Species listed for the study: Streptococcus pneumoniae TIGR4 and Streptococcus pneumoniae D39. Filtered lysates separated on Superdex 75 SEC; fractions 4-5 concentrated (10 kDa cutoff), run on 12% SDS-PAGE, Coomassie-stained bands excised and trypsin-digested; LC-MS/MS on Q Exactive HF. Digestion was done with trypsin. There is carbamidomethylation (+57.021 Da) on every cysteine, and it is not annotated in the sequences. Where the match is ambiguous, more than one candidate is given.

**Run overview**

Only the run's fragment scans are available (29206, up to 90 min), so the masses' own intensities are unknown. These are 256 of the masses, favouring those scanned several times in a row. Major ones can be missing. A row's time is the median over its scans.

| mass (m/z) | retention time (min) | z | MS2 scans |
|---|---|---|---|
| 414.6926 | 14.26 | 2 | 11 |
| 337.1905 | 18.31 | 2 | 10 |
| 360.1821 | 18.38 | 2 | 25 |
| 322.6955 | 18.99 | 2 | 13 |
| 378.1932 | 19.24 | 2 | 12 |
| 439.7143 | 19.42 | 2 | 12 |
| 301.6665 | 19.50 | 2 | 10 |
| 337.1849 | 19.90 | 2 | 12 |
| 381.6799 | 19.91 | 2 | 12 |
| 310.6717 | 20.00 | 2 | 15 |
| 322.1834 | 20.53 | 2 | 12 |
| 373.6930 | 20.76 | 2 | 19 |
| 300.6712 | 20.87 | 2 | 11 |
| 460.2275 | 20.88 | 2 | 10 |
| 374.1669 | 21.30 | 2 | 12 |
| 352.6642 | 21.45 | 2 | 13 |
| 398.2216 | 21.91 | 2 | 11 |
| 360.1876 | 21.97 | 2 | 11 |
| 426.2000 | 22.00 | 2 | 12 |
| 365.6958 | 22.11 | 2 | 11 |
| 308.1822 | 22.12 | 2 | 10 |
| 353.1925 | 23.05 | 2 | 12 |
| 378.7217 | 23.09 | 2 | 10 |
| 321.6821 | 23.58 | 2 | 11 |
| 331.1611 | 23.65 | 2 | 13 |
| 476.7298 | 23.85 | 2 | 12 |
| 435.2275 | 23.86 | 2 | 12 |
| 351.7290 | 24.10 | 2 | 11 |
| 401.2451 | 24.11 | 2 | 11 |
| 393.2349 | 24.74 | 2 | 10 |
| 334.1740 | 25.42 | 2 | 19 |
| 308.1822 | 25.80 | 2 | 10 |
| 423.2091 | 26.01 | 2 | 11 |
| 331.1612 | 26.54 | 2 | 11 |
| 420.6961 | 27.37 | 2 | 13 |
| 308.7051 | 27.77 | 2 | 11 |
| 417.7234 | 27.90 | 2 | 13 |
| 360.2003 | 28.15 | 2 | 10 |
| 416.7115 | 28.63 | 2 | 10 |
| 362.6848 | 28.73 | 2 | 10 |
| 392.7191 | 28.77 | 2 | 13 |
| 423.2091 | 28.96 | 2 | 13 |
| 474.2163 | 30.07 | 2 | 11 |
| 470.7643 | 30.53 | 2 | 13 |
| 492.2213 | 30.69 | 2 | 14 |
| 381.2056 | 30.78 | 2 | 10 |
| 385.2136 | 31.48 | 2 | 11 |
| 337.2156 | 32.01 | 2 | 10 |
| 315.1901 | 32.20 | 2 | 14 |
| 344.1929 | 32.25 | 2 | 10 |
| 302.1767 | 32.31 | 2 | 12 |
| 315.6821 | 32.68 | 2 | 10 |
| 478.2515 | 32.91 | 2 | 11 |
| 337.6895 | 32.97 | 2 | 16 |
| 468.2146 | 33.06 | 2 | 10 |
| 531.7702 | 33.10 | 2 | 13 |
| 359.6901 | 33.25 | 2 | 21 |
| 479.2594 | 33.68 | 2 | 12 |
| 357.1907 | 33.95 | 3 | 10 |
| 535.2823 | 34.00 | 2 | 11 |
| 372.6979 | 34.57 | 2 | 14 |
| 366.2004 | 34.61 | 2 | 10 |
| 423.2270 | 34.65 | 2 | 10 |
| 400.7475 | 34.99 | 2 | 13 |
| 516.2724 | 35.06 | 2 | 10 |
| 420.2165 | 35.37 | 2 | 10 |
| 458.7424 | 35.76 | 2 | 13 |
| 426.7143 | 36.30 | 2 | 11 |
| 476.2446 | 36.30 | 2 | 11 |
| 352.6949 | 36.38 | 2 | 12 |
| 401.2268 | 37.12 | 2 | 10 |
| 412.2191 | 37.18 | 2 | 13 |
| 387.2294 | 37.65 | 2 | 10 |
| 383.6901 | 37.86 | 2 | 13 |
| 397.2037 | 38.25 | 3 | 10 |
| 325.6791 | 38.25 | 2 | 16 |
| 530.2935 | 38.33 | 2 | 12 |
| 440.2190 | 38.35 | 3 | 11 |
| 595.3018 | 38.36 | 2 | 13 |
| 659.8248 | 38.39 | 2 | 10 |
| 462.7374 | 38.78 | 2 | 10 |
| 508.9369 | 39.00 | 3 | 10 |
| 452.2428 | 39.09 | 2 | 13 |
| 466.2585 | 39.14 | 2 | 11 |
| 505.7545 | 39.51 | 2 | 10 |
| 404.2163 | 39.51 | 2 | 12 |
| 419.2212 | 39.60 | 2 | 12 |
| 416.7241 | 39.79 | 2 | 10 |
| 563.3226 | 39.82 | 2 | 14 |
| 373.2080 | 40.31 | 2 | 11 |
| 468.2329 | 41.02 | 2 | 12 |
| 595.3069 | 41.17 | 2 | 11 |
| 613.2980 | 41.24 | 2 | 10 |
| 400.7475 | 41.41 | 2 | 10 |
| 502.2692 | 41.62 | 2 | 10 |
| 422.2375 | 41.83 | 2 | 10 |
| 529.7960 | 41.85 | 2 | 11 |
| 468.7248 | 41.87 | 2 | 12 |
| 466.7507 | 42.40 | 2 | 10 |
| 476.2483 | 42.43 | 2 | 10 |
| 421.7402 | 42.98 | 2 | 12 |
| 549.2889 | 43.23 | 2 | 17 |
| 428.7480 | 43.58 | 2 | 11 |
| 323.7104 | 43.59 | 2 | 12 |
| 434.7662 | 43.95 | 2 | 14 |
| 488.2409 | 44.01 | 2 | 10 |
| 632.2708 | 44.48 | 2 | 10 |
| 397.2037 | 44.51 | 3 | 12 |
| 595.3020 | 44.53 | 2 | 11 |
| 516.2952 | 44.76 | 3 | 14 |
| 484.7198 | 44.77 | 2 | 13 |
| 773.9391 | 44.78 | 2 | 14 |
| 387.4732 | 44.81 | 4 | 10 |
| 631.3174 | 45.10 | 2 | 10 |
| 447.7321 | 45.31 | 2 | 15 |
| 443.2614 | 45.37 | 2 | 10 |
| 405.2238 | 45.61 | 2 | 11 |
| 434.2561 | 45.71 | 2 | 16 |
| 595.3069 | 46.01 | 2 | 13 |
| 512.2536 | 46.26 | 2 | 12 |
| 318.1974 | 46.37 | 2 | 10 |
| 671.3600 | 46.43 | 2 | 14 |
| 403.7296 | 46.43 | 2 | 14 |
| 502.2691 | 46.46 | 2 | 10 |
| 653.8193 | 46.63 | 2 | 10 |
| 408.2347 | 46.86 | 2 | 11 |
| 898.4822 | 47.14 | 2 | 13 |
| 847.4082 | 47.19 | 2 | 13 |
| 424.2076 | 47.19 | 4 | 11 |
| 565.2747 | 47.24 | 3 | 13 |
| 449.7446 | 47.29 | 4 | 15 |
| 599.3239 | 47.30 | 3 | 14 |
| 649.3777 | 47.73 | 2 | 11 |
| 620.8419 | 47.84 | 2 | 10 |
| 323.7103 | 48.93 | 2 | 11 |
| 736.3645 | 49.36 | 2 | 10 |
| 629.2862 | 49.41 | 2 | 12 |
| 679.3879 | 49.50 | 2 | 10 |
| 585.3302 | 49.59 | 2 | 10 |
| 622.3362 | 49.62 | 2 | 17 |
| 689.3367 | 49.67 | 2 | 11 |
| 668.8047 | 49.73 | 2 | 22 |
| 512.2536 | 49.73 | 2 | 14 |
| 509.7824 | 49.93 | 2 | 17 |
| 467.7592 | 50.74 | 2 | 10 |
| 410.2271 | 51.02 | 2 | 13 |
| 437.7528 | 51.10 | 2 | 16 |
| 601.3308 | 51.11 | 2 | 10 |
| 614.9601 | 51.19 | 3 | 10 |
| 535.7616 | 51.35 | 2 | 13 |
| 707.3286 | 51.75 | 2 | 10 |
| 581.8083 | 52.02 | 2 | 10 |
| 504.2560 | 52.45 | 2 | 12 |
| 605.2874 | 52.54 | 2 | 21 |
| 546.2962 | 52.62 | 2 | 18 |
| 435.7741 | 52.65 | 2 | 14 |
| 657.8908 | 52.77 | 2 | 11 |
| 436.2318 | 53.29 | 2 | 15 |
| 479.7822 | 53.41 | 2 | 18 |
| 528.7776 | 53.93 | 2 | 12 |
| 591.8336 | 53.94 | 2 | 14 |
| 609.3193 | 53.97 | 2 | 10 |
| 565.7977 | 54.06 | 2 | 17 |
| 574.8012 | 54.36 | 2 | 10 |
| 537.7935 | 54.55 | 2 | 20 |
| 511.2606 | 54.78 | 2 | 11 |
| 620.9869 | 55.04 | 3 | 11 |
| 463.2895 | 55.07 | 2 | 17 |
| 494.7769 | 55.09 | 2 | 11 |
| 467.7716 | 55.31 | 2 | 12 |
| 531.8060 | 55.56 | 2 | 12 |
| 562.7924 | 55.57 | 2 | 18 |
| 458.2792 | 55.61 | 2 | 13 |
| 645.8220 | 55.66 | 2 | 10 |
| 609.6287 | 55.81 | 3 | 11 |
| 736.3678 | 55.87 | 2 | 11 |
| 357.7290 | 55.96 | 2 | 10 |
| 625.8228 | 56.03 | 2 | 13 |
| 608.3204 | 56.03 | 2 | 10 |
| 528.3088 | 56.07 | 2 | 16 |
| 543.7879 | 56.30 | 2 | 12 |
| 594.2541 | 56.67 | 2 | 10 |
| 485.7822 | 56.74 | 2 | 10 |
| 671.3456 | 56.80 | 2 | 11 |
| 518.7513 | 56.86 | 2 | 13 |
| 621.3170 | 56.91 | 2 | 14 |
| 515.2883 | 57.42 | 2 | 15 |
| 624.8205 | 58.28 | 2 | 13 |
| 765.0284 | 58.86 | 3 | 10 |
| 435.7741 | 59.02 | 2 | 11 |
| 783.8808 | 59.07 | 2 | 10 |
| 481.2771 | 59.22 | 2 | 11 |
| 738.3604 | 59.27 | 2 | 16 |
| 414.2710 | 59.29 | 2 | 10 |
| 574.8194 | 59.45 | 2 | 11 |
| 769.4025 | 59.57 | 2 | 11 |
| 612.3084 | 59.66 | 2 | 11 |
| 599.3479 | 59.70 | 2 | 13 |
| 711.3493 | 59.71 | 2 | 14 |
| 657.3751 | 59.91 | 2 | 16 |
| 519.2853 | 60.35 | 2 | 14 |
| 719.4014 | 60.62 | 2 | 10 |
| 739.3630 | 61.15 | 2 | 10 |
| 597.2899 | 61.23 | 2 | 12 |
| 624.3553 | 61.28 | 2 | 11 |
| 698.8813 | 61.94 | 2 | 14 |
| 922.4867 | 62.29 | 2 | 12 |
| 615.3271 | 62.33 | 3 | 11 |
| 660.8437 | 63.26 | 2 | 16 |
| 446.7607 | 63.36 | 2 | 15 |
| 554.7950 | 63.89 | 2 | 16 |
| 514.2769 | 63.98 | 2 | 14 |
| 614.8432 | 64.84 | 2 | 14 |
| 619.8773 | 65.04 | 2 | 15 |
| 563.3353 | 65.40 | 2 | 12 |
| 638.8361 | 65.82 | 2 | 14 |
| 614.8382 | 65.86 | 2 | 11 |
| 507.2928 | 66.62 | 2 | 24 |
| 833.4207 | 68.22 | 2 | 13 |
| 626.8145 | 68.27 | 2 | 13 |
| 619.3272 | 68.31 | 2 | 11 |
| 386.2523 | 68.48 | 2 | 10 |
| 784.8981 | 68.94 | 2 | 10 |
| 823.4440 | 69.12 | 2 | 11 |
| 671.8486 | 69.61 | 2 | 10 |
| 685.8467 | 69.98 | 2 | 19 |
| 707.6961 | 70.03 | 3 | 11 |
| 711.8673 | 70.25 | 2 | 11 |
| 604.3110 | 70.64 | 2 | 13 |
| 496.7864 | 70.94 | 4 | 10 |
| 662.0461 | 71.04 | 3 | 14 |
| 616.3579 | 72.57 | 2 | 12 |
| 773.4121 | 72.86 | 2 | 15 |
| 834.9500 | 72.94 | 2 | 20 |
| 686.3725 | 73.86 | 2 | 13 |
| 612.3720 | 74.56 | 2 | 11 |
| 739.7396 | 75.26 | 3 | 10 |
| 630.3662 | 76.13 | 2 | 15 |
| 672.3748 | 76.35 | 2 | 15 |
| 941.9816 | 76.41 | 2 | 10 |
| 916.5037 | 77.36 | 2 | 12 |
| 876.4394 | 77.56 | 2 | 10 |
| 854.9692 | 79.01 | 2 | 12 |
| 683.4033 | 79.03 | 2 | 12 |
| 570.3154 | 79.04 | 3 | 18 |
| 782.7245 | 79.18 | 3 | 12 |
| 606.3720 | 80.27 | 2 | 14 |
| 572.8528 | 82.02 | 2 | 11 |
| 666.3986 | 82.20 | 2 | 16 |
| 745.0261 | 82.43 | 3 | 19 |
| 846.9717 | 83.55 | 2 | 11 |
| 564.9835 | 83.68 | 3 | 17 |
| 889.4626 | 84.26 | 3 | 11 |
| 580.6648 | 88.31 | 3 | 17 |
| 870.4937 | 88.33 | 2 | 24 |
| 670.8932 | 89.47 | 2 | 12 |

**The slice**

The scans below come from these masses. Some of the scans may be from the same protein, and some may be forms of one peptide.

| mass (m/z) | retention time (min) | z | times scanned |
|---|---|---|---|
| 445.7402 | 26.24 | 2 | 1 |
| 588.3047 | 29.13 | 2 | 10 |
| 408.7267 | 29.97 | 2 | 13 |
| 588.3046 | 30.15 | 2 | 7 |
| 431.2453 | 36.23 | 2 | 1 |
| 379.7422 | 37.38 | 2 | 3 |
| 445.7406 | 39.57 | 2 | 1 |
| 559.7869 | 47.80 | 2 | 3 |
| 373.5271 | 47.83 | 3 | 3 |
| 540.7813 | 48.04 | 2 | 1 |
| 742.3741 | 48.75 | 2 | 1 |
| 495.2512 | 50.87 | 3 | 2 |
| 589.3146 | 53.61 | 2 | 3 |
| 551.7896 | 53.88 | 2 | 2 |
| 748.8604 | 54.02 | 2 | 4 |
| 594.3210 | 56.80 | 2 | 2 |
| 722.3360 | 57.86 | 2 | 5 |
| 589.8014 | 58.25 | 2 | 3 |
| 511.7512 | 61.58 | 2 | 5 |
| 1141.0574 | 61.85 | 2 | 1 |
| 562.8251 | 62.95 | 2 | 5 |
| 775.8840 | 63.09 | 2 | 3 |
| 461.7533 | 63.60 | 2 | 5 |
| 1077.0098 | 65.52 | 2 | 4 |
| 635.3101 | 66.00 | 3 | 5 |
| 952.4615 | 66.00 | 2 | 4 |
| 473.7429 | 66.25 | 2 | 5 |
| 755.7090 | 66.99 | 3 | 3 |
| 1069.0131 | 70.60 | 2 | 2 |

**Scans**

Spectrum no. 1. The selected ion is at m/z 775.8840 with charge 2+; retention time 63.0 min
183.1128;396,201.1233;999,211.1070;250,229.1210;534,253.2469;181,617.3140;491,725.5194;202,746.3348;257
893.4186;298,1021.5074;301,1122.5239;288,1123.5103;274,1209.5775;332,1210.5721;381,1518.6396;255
Annotation:
y_5	617.3140
y_7 +FE	893.4186
y_9 +TQ	1122.5239
y_10 +S	1209.5775
b_2 +EV	229.1210
b_2-H2O	211.1070
a_2	201.1233
y_10 iso1	1210.5721
What it could be:
1. EVLSTQFESHFAR	0.90
Source protein: Aminopeptidase (pepN, A0A0H2ZN13)

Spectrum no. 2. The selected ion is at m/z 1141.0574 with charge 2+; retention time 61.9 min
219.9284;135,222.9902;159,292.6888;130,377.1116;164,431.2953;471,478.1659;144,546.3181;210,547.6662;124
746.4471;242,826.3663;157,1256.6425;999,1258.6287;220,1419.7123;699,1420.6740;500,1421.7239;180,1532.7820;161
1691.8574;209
Annotation:
y_4	431.2953
y_5 +D	546.3181
y_7 +TV	746.4471
y_11	1256.6425
y_12 +Y	1419.7123
y_13 +I	1532.7820
internal DNM[+15.9949]	377.1116
What it could be:
1. ITDNM[+15.9949]TGIYPSYYTVDGVKK	0.90
Source protein: Aminopeptidase (pepN, A0A0H2ZN13)

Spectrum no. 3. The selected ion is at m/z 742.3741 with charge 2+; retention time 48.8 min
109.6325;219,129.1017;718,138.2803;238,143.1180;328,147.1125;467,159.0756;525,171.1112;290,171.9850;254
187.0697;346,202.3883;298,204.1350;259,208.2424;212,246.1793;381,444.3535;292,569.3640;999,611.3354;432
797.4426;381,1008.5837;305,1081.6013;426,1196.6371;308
Annotation:
y_1 +K	147.1125
y_2 +V	246.1793
y_7	797.4426
y_10 +GVQ	1081.6013
y_11 +D	1196.6371
b_2 +DA	187.0697
y_1-H2O	129.1017
a_2	159.0756
What it could be:
1. DATDGVQSVHVEVK	0.90
Source protein: Aminopeptidase (pepN, A0A0H2ZN13)

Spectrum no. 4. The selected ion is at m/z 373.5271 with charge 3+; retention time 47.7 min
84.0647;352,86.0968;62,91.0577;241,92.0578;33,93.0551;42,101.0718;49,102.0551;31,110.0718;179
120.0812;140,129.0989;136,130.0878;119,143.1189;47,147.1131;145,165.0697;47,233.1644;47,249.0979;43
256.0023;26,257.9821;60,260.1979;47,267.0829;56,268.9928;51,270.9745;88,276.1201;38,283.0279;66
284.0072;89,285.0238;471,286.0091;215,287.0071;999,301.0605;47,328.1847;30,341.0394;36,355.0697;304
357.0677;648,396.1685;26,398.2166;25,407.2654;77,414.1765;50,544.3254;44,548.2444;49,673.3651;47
Annotation:
y_1 +K	147.1131
y_2 +I	260.1979
y_3 +F	407.2654
y_4 +H	544.3254
y_5 +E	673.3651
y_1-NH3	130.0878
y_5-H2O 2+	328.1847
Imm-L/I	86.0968
Imm-Q	101.0718
Imm-E	102.0551
Imm-H	110.0718
Imm-F	120.0812
What it could be:
1. M[+15.9949]QAVEHFIK	0.99
Source protein: Aminopeptidase (pepN, A0A0H2ZN13)

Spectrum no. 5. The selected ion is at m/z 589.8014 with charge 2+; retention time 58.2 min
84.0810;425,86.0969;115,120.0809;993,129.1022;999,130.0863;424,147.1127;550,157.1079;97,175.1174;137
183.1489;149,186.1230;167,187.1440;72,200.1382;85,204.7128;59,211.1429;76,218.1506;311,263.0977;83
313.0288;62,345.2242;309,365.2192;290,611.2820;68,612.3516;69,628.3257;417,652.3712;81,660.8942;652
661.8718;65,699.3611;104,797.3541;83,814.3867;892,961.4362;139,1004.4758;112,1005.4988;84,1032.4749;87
Annotation:
y_1 +K	147.1127
y_2 +A	218.1506
y_3 +F	365.2192
b_5	628.3257
b_6 +A	699.3611
b_7 +D	814.3867
b_8 +F	961.4362
b_9 +A	1032.4749
y_1-H2O	129.1022
y_1-NH3	130.0863
y_2-H2O	200.1382
y_9-H2O	1004.4758
b_7-NH3	797.3541
Imm-K-NH3	84.0810
Imm-L/I	86.0969
Imm-F	120.0809
What it could be:
1. RWLGDADFAK	0.99
Source protein: Aminopeptidase (pepN, A0A0H2ZN13)

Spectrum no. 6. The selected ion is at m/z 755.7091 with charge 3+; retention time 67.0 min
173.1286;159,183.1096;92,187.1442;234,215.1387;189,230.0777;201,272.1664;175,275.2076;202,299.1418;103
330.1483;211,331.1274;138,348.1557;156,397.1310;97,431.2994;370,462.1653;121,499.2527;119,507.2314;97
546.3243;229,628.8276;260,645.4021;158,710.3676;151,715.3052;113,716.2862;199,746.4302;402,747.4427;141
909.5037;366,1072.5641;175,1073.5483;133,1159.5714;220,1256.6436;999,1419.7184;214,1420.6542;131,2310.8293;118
Compared with scan 2, this peptide measures about 15.99 Da lighter. Recurring here: that scan's y_4, y_5, y_7, y_11 and y_12.
Annotation:
y_2 +KK	275.2076
y_4 +GV	431.2994
y_5 +D	546.3243
y_6 +V	645.4021
y_7 +T	746.4302
y_8 +Y	909.5037
y_9 +Y	1072.5641
y_11 +PS	1256.6436
y_11 2+	628.8276
y_12 +Y	1419.7184
y_12 2+	710.3676
b_2 +IT	215.1387
b_7-H2O	715.3052
b_7-NH3	716.2862
a_2	187.1442
internal DN	230.0777
internal TDN	331.1274
internal YPS	348.1557
internal TDNM	462.1653
What it could be:
1. ITDNMTGIYPSYYTVDGVKK	0.99
Source protein: Aminopeptidase (pepN, A0A0H2ZN13)

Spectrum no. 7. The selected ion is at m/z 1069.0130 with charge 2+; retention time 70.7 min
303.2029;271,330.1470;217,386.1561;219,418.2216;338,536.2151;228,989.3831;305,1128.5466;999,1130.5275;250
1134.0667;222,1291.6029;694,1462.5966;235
Compared with scan 6, the neutral mass is about 128.09 Da lighter. Shifted by that mass: scan 6's y_4 to 303.2029 (y_3 here), y_5 to 418.2216 (y_4 here), y_11 to 1128.5466 (y_10 here), y_12 to 1291.6029 (y_11 here).
Annotation:
y_3 +GVK	303.2029
y_4 +D	418.2216
y_10	1128.5466
y_11 +Y	1291.6029
What it could be:
1. ITDNMTGIYPSYYTVDGVK	0.60
2. other	0.40
Source protein: Aminopeptidase (pepN, A0A0H2ZN13), if the peptide is right

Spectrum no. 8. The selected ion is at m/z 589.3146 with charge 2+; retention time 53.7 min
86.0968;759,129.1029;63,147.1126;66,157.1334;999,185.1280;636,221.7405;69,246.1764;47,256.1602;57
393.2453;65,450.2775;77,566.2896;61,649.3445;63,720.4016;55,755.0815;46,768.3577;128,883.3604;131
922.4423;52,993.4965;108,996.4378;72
Annotation:
y_1 +K	147.1126
y_2 +V	246.1764
y_3 +F	393.2453
y_7	720.4016
y_10 +ASD	993.4965
b_2 +AI	185.1280
y_1-H2O	129.1029
b_9-NH3	768.3577
a_2	157.1334
Imm-L/I	86.0968
What it could be:
1. AIASDAAQGFVK	0.99
Source protein: Dihydrolipoyl dehydrogenase (SP_1161, A0A0H2UQ86)

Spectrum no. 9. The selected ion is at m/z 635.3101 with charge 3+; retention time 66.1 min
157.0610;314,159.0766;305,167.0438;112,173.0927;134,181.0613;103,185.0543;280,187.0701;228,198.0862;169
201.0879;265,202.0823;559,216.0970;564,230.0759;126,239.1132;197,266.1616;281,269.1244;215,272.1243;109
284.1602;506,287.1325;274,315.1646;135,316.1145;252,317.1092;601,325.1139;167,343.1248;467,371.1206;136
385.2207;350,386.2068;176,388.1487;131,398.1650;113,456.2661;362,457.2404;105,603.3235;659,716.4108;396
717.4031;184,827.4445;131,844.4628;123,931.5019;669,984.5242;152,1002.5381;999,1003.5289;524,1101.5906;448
Annotation:
y_3 +THK	385.2207
y_5 +FA	603.3235
y_6 +I	716.4108
y_7 +Q	844.4628
y_8 +S	931.5019
y_9 +A	1002.5381
b_2 +SN	202.0823
b_3 +D	317.1092
b_4 +A	388.1487
y_2-H2O	266.1616
y_7-NH3	827.4445
y_9-H2O	984.5242
b_2-NH3	185.0543
b_4-NH3	371.1206
internal AS	159.0766
internal AT	173.0927
internal DA	187.0701
internal SQ-H2O	198.0862
internal AE	201.0879
internal SQ	216.0970
internal ND	230.0759
internal TH	239.1132
internal AEA	272.1243
internal SQV	315.1646
internal DAE	316.1145
internal ASQV	386.2068
What it could be:
1. SNDAEASQVASQIFATHK	0.99
Source protein: Aminopeptidase (pepN, A0A0H2ZN13)

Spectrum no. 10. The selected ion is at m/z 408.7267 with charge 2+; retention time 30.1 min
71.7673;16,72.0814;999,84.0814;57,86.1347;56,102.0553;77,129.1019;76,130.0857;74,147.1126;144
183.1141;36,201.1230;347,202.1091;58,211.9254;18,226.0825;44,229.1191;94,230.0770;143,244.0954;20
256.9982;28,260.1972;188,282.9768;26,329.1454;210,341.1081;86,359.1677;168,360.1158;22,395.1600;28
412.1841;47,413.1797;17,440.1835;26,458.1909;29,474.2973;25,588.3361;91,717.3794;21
Annotation:
y_1 +K	147.1126
y_2 +L	260.1972
y_4 +DV	474.2973
y_5 +N	588.3361
y_6 +E	717.3794
b_2 +VE	229.1191
b_4 +ND	458.1909
y_1-H2O	129.1019
y_1-NH3	130.0857
b_4-H2O	440.1835
a_2	201.1230
internal EN-H2O	226.0825
internal ND	230.0770
internal EN	244.0954
internal NDV	329.1454
Imm-V	72.0814
Imm-K-NH3	84.0814
Imm-E	102.0553
What it could be:
1. VENDVLK	0.99
Source protein: Aminopeptidase (pepN, A0A0H2ZN13)

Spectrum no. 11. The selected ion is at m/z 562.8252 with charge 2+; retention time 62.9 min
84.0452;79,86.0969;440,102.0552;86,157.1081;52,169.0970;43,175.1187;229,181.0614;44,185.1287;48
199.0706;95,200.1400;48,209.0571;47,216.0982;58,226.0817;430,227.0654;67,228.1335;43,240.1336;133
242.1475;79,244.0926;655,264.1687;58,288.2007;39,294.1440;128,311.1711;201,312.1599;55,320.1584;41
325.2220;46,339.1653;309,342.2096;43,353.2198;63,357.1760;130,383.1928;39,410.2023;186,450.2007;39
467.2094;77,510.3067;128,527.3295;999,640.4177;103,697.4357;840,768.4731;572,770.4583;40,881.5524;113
Annotation:
y_1 +R	175.1187
y_2 +I	288.2007
y_5 +PAA	527.3295
y_5 2+	264.1687
y_6 +L	640.4177
y_7 +G	697.4357
y_8 +A	768.4731
y_9 +L	881.5524
b_2 +EN	244.0926
b_3 +L	357.1760
y_1-H2O	157.1081
y_3-NH3	342.2096
y_5-NH3	510.3067
b_2-H2O	226.0817
b_2-NH3	227.0654
b_3-H2O	339.1653
b_4-H2O	410.2023
a_1	102.0552
a_2	216.0982
internal PA	169.0970
internal LA	185.1287
internal NL-CO	200.1400
internal NL	228.1335
internal PAA	240.1336
internal LAG	242.1475
internal LPAA	353.2198
Imm-E-H2O	84.0452
Imm-L/I	86.0969
What it could be:
1. ENLAGLPAAIR	0.99
Source protein: Aminopeptidase (pepN, A0A0H2ZN13)

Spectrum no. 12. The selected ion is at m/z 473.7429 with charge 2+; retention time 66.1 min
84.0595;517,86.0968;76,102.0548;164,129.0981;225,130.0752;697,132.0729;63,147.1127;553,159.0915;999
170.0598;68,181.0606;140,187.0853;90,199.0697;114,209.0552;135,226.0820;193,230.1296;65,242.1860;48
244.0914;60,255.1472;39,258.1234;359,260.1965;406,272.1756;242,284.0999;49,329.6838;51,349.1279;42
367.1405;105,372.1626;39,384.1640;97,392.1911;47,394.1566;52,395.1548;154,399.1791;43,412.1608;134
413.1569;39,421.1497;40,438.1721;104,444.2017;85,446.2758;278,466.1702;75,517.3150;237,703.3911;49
Annotation:
y_1 +K	147.1127
y_2 +I	260.1965
y_3 +W	446.2758
y_4 +A	517.3150
y_5 +W	703.3911
b_2 +EN	244.0914
y_2-H2O	242.1860
b_2-H2O	226.0820
b_3-H2O	412.1608
a_1	102.0548
internal WA-CO	230.1296
internal WA	258.1234
internal WAW	444.2017
Imm-L/I	86.0968
Imm-W	159.0915
What it could be:
1. ENWAWIK	0.99
Source protein: Aminopeptidase (pepN, A0A0H2ZN13)

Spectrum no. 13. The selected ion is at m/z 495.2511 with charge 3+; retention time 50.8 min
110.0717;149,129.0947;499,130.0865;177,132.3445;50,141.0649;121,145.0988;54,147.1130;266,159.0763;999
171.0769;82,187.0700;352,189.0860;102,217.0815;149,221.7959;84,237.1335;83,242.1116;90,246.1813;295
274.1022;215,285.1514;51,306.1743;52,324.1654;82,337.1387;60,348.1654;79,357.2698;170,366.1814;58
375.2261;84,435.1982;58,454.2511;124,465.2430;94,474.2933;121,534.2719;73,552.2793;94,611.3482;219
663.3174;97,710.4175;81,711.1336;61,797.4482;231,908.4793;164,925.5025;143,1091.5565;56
The same neutral mass as scan 3, in a different charge state, but 2 min later. Shared peaks include scan 3's b_2, y_1, y_2 and y_7.
Annotation:
y_1 +K	147.1130
y_2 +V	246.1813
y_3 +E	375.2261
y_4 +V	474.2933
y_5 +H	611.3482
y_5 2+	306.1743
y_6 +V	710.4175
y_7 +S	797.4482
y_8 +Q	925.5025
b_2 +DA	187.0700
y_1-NH3	130.0865
y_8-NH3	908.4793
y_8-H2O 2+	454.2511
a_2	159.0763
internal TD-CO	189.0860
internal TD	217.0815
internal VH	237.1335
internal TDG	274.1022
internal SVH	324.1654
internal VHVE	465.2430
Imm-H	110.0717
What it could be:
1. DATDGVQSVHVEVK	0.99
Source protein: Aminopeptidase (pepN, A0A0H2ZN13)

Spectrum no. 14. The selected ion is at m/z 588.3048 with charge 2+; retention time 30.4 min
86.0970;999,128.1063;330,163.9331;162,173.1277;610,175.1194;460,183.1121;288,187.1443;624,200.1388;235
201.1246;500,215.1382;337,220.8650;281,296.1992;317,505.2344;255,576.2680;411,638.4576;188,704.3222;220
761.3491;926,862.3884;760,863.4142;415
Annotation:
y_1 +R	175.1194
y_4 +QSD	505.2344
y_5 +A	576.2680
y_6 +Q	704.3222
y_7 +G	761.3491
y_8 +T	862.3884
b_2 +VT	201.1246
b_2-H2O	183.1121
b_3-H2O	296.1992
a_2	173.1277
internal TI-CO	187.1443
internal TI	215.1382
Imm-L/I	86.0970
What it could be:
1. VTITGQAQSDR	0.99
Source protein: Aminopeptidase (pepN, A0A0H2ZN13)

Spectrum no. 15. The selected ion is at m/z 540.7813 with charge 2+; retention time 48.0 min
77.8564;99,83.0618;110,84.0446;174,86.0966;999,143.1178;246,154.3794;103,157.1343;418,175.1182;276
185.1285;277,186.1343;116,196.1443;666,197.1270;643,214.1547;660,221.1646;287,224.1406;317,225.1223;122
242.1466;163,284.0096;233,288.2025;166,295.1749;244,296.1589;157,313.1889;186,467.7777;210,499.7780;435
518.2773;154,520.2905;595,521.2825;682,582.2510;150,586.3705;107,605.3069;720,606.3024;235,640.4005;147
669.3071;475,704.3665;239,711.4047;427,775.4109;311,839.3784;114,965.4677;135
Annotation:
y_1 +R	175.1182
y_2 +I	288.2025
y_5 +SM[+15.9949]M[+15.9949]	669.3071
b_2 +QL	242.1466
b_3 +A	313.1889
y_4-CH4SO	518.2773
y_5-CH4SO	605.3069
y_7-CH4SO	775.4109
b_2-H2O	224.1406
b_2-NH3	225.1223
b_3-H2O	295.1749
b_3-NH3	296.1589
a_2	214.1547
Imm-Q-NH3	84.0446
Imm-L/I	86.0966
What it could be:
1. QLAVSM[+15.9949]M[+15.9949]IR	0.99
Source protein: Aminopeptidase (pepN, A0A0H2ZN13)

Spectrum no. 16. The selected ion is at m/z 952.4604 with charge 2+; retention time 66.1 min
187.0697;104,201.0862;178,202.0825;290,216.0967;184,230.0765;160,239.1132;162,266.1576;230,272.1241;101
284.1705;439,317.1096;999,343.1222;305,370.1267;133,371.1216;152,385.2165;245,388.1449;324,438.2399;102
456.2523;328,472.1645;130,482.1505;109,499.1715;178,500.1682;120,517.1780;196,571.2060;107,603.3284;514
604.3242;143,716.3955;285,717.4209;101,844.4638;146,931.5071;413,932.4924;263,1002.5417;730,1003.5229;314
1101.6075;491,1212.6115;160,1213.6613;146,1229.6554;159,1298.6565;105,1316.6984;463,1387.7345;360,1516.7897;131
Same neutral mass as scan 9, at another charge and at about the same time. Recurring here: scan 9's b_3, b_4, y_3, y_5, y_6, y_7, y_8 and y_9.
Annotation:
y_2 +HK	284.1705
y_3 +T	385.2165
y_4 +A	456.2523
y_5 +F	603.3284
y_6 +I	716.3955
y_7 +Q	844.4638
y_8 +S	931.5071
y_9 +A	1002.5417
y_10 +V	1101.6075
y_11 +Q	1229.6554
y_12 +S	1316.6984
y_13 +A	1387.7345
y_14 +E	1516.7897
b_2 +SN	202.0825
b_3 +D	317.1096
b_4 +A	388.1449
y_4-H2O	438.2399
b_4-NH3	371.1216
b_5-H2O	499.1715
b_5-NH3	500.1682
b_6-NH3	571.2060
internal DA	187.0697
internal AE	201.0862
internal SQ	216.0967
internal ND	230.0765
internal TH	239.1132
internal AEA	272.1241
What it could be:
1. SNDAEASQVASQIFATHK	0.99
Source protein: Aminopeptidase (pepN, A0A0H2ZN13)

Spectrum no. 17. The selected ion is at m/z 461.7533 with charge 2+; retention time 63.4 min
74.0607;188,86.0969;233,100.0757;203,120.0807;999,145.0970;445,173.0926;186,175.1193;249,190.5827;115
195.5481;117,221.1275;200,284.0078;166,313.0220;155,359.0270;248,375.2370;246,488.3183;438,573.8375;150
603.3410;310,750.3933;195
Annotation:
y_1 +R	175.1193
y_3 +SL	375.2370
y_4 +L	488.3183
y_5 +D	603.3410
b_2 +AT	173.0926
a_2	145.0970
Imm-T	74.0607
Imm-L/I	86.0969
Imm-F	120.0807
What it could be:
1. ATFDLSLR	0.99
Source protein: Aminopeptidase (pepN, A0A0H2ZN13)

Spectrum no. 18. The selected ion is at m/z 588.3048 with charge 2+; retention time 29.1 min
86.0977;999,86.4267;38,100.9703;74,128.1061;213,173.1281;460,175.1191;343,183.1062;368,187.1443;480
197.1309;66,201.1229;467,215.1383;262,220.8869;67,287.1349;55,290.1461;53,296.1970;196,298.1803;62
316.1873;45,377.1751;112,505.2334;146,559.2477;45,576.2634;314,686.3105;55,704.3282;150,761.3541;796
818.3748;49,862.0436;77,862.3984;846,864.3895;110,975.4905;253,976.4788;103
The same precursor as scan 14. The peaks in common include scan 14's b_2, y_1, y_4, y_5, y_6, y_7 and y_8.
Annotation:
y_1 +R	175.1191
y_2 +D	290.1461
y_3 +S	377.1751
y_4 +Q	505.2334
y_5 +A	576.2634
y_6 +Q	704.3282
y_7 +G	761.3541
y_8 +T	862.3984
y_9 +I	975.4905
b_2 +VT	201.1229
y_5-NH3	559.2477
y_6-H2O	686.3105
b_3-H2O	296.1970
a_2	173.1281
internal TI-CO	187.1443
internal TI	215.1383
internal TGQ	287.1349
internal TIT	316.1873
Imm-L/I	86.0977
What it could be:
1. VTITGQAQSDR	0.99
Source protein: Aminopeptidase (pepN, A0A0H2ZN13)

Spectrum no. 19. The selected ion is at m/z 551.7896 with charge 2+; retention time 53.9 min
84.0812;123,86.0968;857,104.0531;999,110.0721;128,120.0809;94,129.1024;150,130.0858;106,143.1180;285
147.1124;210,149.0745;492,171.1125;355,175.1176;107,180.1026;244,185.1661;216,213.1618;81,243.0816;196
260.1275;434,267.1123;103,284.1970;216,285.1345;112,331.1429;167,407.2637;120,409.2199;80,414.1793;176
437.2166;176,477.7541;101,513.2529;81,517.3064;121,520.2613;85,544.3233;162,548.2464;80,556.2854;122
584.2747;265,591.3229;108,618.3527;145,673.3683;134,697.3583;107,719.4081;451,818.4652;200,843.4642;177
Compared with scan 4, the neutral mass is about 15.99 Da lighter. Recurring here: that scan's y_1, y_3, y_4 and y_5.
Annotation:
y_1 +K	147.1124
y_3 +FI	407.2637
y_4 +H	544.3233
y_5 +E	673.3683
y_7 +AV	843.4642
b_3 +MQA	331.1429
y_1-H2O	129.1024
y_1-NH3	130.0858
y_8-NH3 2+	477.7541
b_2-NH3	243.0816
internal HF	285.1345
internal EHF	414.1793
internal AVEH	437.2166
Imm-K-NH3	84.0812
Imm-L/I	86.0968
Imm-M	104.0531
Imm-H	110.0721
Imm-F	120.0809
What it could be:
1. MQAVEHFIK	0.99
Source protein: Aminopeptidase (pepN, A0A0H2ZN13)
Likely also present: AVIVTTGTALR, charge 2, m/z 551.34; its peaks: b_2 171.1125, y_1 175.1176, b_3 284.1970, y_5 517.3064, y_6 618.3527, y_7 719.4081

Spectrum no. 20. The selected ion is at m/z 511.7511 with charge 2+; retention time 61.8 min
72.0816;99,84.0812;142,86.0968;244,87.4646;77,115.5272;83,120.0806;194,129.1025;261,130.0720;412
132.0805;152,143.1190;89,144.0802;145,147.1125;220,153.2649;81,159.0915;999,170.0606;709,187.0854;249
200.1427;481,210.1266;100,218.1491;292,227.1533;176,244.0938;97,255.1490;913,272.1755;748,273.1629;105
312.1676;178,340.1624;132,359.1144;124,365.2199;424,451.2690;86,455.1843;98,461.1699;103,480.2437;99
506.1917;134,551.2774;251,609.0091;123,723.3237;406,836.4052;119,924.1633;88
Relative to scan 5, this peptide measures about 156.10 Da lighter. The peaks in common include scan 5's y_1, y_2 and y_3.
Annotation:
y_1 +K	147.1125
y_2 +A	218.1491
y_3 +F	365.2199
y_4 +D	480.2437
y_5 +A	551.2774
y_7 +GD	723.3237
y_8 +L	836.4052
y_1-H2O	129.1025
a_2	272.1755
internal GDA	244.0938
Imm-K-NH3	84.0812
Imm-L/I	86.0968
Imm-F	120.0806
Imm-W	159.0915
What it could be:
1. WLGDADFAK	0.99
Source protein: Aminopeptidase (pepN, A0A0H2ZN13)

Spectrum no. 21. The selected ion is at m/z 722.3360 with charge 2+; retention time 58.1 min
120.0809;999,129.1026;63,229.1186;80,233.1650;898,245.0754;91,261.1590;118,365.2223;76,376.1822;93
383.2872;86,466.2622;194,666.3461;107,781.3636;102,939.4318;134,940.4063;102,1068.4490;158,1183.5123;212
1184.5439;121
Annotation:
y_3 +AFK	365.2223
y_4 +T	466.2622
y_6 +AE	666.3461
y_7 +D	781.3636
y_9 +GT	939.4318
y_11 +DE	1183.5123
b_2 +FI	261.1590
b_3 +D	376.1822
y_1-H2O	129.1026
a_2	233.1650
internal ID	229.1186
internal DE	245.0754
Imm-F	120.0809
What it could be:
1. FIDEGTDAETAFK	0.99
Source protein: Aminopeptidase (pepN, A0A0H2ZN13)

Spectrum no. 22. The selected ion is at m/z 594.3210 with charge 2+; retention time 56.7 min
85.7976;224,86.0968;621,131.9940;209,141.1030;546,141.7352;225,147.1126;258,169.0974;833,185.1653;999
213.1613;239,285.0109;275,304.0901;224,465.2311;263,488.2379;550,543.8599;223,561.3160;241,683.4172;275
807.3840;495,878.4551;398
Annotation:
y_1 +K	147.1126
y_5	561.3160
y_7 +MD	807.3840
y_9 2+ +PA	488.2379
b_2 +IV	213.1613
a_2	185.1653
internal PA	169.0974
Imm-L/I	86.0968
What it could be:
1. IVPAMDVEVSK	0.90
Source protein: Dihydrolipoyl dehydrogenase (SP_1161, A0A0H2UQ86)

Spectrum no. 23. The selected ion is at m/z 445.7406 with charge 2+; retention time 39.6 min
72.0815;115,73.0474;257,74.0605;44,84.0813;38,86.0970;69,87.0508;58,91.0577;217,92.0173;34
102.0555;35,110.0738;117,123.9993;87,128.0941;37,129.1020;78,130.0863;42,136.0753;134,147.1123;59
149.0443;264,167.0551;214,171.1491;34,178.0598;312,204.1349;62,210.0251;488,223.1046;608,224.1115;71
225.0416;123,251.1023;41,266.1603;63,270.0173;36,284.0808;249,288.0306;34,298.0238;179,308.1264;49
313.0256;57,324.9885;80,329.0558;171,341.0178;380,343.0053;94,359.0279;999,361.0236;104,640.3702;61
Annotation:
y_1 +K	147.1123
y_6	640.3702
b_2 +SY	251.1023
b_3 +G	308.1264
y_1-H2O	129.1020
y_1-NH3	130.0863
y_2-H2O	266.1603
a_2	223.1046
Imm-V	72.0815
Imm-T	74.0605
Imm-K-NH3	84.0813
Imm-H	110.0738
Imm-Y	136.0753
What it could be:
1. SYGVTVHK	0.90
Source protein: Dihydrolipoyl dehydrogenase (SP_1161, A0A0H2UQ86)

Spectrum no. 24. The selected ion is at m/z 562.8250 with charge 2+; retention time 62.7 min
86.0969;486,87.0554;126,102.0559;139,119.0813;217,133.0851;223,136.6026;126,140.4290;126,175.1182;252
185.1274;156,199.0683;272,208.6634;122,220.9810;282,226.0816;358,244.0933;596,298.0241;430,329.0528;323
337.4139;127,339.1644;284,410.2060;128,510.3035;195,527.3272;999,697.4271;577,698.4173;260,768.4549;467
Same precursor as scan 11 and at about the same time. Shared peaks include scan 11's b_2, y_1, y_5 and y_7.
Annotation:
y_1 +R	175.1182
y_5	527.3272
y_7 +GL	697.4271
b_2 +EN	244.0933
y_5-NH3	510.3035
b_2-H2O	226.0816
b_3-H2O	339.1644
b_4-H2O	410.2060
a_1	102.0559
internal LA	185.1274
Imm-L/I	86.0969
Imm-N	87.0554
What it could be:
1. ENLAGLPAAIR	0.90
Source protein: Aminopeptidase (pepN, A0A0H2ZN13)

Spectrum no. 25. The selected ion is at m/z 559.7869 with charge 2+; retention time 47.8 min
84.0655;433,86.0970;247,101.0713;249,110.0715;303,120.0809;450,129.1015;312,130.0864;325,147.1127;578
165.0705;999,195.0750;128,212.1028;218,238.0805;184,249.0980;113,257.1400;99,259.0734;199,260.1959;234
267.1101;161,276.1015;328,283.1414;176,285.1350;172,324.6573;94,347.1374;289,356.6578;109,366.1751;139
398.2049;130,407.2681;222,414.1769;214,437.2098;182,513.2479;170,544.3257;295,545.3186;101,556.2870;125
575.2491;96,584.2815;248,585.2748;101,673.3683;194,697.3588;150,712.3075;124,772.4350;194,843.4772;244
Same neutral mass as scan 4, in a different charge state and at about the same time. The peaks in common include that scan's y_1, y_2, y_3, y_4 and y_5.
Annotation:
y_1 +K	147.1127
y_2 +I	260.1959
y_3 +F	407.2681
y_4 +H	544.3257
y_5 +E	673.3683
y_6 +V	772.4350
y_7 +A	843.4772
b_2 +M[+15.9949]Q	276.1015
b_3 +A	347.1374
b_5 +VE	575.2491
b_6 +H	712.3075
b_6 2+	356.6578
y_1-H2O	129.1015
y_1-NH3	130.0864
b_2-CH4SO	212.1028
b_2-NH3	259.0734
b_3-CH4SO	283.1414
internal EH-H2O	249.0980
internal HF-CO	257.1400
internal EH	267.1101
internal HF	285.1350
internal VEH	366.1751
internal EHF	414.1769
internal VEHF	513.2479
Imm-L/I	86.0970
Imm-Q	101.0713
Imm-H	110.0715
Imm-F	120.0809
What it could be:
1. M[+15.9949]QAVEHFIK	0.99
Source protein: Aminopeptidase (pepN, A0A0H2ZN13)

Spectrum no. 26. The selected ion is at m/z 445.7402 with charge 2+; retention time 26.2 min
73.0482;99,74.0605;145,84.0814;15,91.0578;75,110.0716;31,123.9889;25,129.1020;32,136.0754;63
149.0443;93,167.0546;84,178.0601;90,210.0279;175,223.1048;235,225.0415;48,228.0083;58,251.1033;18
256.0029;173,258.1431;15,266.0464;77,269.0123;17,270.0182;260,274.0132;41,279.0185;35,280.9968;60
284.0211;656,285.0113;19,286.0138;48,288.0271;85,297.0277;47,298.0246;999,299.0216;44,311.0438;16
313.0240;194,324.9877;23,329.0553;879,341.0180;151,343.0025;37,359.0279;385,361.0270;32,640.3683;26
Annotation:
y_6	640.3683
b_2 +SY	251.1033
y_1-H2O	129.1020
a_2	223.1048
Imm-T	74.0605
Imm-K-NH3	84.0814
Imm-H	110.0716
Imm-Y	136.0754
What it could be:
1. SYGVTVHK	0.60
2. other	0.40
Source protein: Dihydrolipoyl dehydrogenase (SP_1161, A0A0H2UQ86), if the peptide is right

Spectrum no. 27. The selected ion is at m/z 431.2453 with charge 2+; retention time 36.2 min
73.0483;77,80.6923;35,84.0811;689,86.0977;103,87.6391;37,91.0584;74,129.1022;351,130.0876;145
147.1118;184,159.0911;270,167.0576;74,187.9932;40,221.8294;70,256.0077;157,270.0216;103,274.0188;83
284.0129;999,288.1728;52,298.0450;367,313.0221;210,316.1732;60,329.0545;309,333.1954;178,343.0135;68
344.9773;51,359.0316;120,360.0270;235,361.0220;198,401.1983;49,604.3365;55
Annotation:
y_1 +K	147.1118
y_2 +W	333.1954
y_5 +TGI	604.3365
y_1-H2O	129.1022
y_1-NH3	130.0876
Imm-K-NH3	84.0811
Imm-L/I	86.0977
Imm-W	159.0911
What it could be:
1. KETGIWK	0.50
2. other	0.50
Source protein: Aminopeptidase (pepN, A0A0H2ZN13), if the peptide is right

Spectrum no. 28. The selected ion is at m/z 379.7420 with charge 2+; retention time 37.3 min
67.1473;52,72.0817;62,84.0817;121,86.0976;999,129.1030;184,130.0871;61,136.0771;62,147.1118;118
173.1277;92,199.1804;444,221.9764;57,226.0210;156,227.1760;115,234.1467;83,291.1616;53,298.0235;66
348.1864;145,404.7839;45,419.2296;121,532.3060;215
Annotation:
y_1 +K	147.1118
y_2 +S	234.1467
y_3 +G	291.1616
y_4 +G	348.1864
y_5 +A	419.2296
y_6 +L	532.3060
b_2 +II	227.1760
y_1-H2O	129.1030
y_1-NH3	130.0871
a_2	199.1804
Imm-K-NH3	84.0817
Imm-L/I	86.0976
What it could be:
1. IILAGGSK	0.99
Source protein: Dihydrolipoyl dehydrogenase (SP_1161, A0A0H2UQ86)

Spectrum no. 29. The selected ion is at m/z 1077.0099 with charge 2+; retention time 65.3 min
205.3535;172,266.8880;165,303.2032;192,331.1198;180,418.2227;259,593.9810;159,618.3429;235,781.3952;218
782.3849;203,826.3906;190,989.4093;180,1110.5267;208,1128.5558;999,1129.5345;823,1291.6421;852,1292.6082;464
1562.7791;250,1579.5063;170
Relative to scan 2, the neutral mass is about 128.09 Da lighter. Moved by the same mass: that scan's y_4 to 303.2032 (y_3 here), y_5 to 418.2227 (y_4 here), y_7 to 618.3429 (y_6 here), y_11 to 1128.5558 (y_10 here), y_12 to 1291.6421 (y_11 here).
Annotation:
y_3 +GVK	303.2032
y_4 +D	418.2227
y_6 +TV	618.3429
y_7 +Y	781.3952
y_10 +PSY	1128.5558
y_11 +Y	1291.6421
y_14 +TGI	1562.7791
y_10-H2O	1110.5267
What it could be:
1. ITDNM[+15.9949]TGIYPSYYTVDGVK	0.90
Source protein: Aminopeptidase (pepN, A0A0H2ZN13)

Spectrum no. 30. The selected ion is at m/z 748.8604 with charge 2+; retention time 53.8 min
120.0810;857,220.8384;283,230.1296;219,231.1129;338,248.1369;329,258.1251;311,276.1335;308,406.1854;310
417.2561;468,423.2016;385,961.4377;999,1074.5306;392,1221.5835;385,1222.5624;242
Annotation:
y_3 +KNR	417.2561
y_8	961.4377
y_10 +FI	1221.5835
b_2 +QF	276.1335
b_3 +F	423.2016
b_2-H2O	258.1251
a_2	248.1369
Imm-F	120.0810
What it could be:
1. QFFIGENEDKNR	0.90
Source protein: Aminopeptidase (pepN, A0A0H2ZN13)

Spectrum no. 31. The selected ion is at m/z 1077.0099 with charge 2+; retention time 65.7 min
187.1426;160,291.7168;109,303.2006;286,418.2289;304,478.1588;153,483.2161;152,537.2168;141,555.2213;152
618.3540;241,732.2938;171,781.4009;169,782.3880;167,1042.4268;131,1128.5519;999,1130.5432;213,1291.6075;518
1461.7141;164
The same precursor as scan 29 and at about the same time. Recurring here: that scan's y_3, y_4, y_6, y_7 and y_10.
Annotation:
y_3 +GVK	303.2006
y_4 +D	418.2289
y_6 +TV	618.3540
y_7 +Y	781.4009
y_10 +PSY	1128.5519
y_11 +Y	1291.6075
y_13 +GI	1461.7141
b_7-NH3	732.2938
a_2	187.1426
internal TDNM[+15.9949]	478.1588
What it could be:
1. ITDNM[+15.9949]TGIYPSYYTVDGVK	0.90
Source protein: Aminopeptidase (pepN, A0A0H2ZN13)

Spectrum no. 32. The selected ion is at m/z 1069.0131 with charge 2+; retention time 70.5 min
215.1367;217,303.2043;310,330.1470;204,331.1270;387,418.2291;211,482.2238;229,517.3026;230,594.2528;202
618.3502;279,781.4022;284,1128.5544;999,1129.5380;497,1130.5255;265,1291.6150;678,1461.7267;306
Relative to scan 29, this peptide measures about 15.99 Da lighter. Recurring here: scan 29's y_3, y_4, y_6, y_7, y_10 and y_11.
Annotation:
y_3 +GVK	303.2043
y_4 +D	418.2291
y_5 +V	517.3026
y_6 +T	618.3502
y_7 +Y	781.4022
y_10 +PSY	1128.5544
y_11 +Y	1291.6150
y_13 +GI	1461.7267
b_2 +IT	215.1367
internal TDN	331.1270
What it could be:
1. ITDNMTGIYPSYYTVDGVK	0.99
Source protein: Aminopeptidase (pepN, A0A0H2ZN13)

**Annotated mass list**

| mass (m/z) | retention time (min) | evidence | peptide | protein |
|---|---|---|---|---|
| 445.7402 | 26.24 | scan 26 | SYGVTVHK (uncertain) | Dihydrolipoyl dehydrogenase (A0A0H2UQ86), if the peptide is right |
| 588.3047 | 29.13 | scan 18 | VTITGQAQSDR | pepN |
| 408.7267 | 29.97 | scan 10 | VENDVLK | pepN |
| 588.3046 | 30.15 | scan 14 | VTITGQAQSDR | pepN |
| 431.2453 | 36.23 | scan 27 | KETGIWK (uncertain) | pepN, if the peptide is right |
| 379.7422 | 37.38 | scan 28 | IILAGGSK | Dihydrolipoyl dehydrogenase (A0A0H2UQ86) |
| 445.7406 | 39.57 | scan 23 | SYGVTVHK | Dihydrolipoyl dehydrogenase (A0A0H2UQ86) |
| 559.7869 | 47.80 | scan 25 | M[+15.9949]QAVEHFIK | pepN |
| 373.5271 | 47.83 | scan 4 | M[+15.9949]QAVEHFIK | pepN |
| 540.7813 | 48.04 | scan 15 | QLAVSM[+15.9949]M[+15.9949]IR | pepN |
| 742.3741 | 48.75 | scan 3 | DATDGVQSVHVEVK | pepN |
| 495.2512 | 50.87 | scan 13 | DATDGVQSVHVEVK | pepN |
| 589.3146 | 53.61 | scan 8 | AIASDAAQGFVK | Dihydrolipoyl dehydrogenase (A0A0H2UQ86) |
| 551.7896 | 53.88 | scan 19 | MQAVEHFIK | pepN |
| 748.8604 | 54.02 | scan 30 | QFFIGENEDKNR | pepN |
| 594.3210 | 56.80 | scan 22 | IVPAMDVEVSK | Dihydrolipoyl dehydrogenase (A0A0H2UQ86) |
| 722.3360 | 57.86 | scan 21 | FIDEGTDAETAFK | pepN |
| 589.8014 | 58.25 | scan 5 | RWLGDADFAK | pepN |
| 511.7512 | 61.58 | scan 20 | WLGDADFAK | pepN |
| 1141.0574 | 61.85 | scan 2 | ITDNM[+15.9949]TGIYPSYYTVDGVKK | pepN |
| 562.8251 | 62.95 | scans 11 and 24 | ENLAGLPAAIR | pepN |
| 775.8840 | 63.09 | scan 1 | EVLSTQFESHFAR | pepN |
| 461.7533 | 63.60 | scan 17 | ATFDLSLR | pepN |
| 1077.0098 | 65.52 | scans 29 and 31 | ITDNM[+15.9949]TGIYPSYYTVDGVK | pepN |
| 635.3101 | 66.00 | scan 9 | SNDAEASQVASQIFATHK | pepN |
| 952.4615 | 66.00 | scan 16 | SNDAEASQVASQIFATHK | pepN |
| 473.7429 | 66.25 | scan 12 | ENWAWIK | pepN |
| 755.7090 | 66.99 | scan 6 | ITDNMTGIYPSYYTVDGVKK | pepN |
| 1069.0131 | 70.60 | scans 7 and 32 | ITDNMTGIYPSYYTVDGVK | pepN |

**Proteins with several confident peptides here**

- Scans 1, 2, 3, 4, 5, 6, 9, 10, 11, 12, 13, 14, 15, 16, 17, 18, 19, 20, 21, 24, 25, 29, 30, 31 and 32: 16 peptides of Aminopeptidase (pepN, A0A0H2ZN13). These scans cover residues 1-9, 33-43, 94-126, 139-146, 351-364, 391-400, 451-457, 462-473, 595-607, 638-675 and 765-771 of its 848 residues. Scans 7 and 27 may belong here too.
- Scans 8, 22, 23 and 28: 4 peptides of Dihydrolipoyl dehydrogenase (SP_1161, A0A0H2UQ86). These scans cover residues 213-220, 244-251, 313-323 and 484-495 of its 567 residues. Scan 26 may belong here too.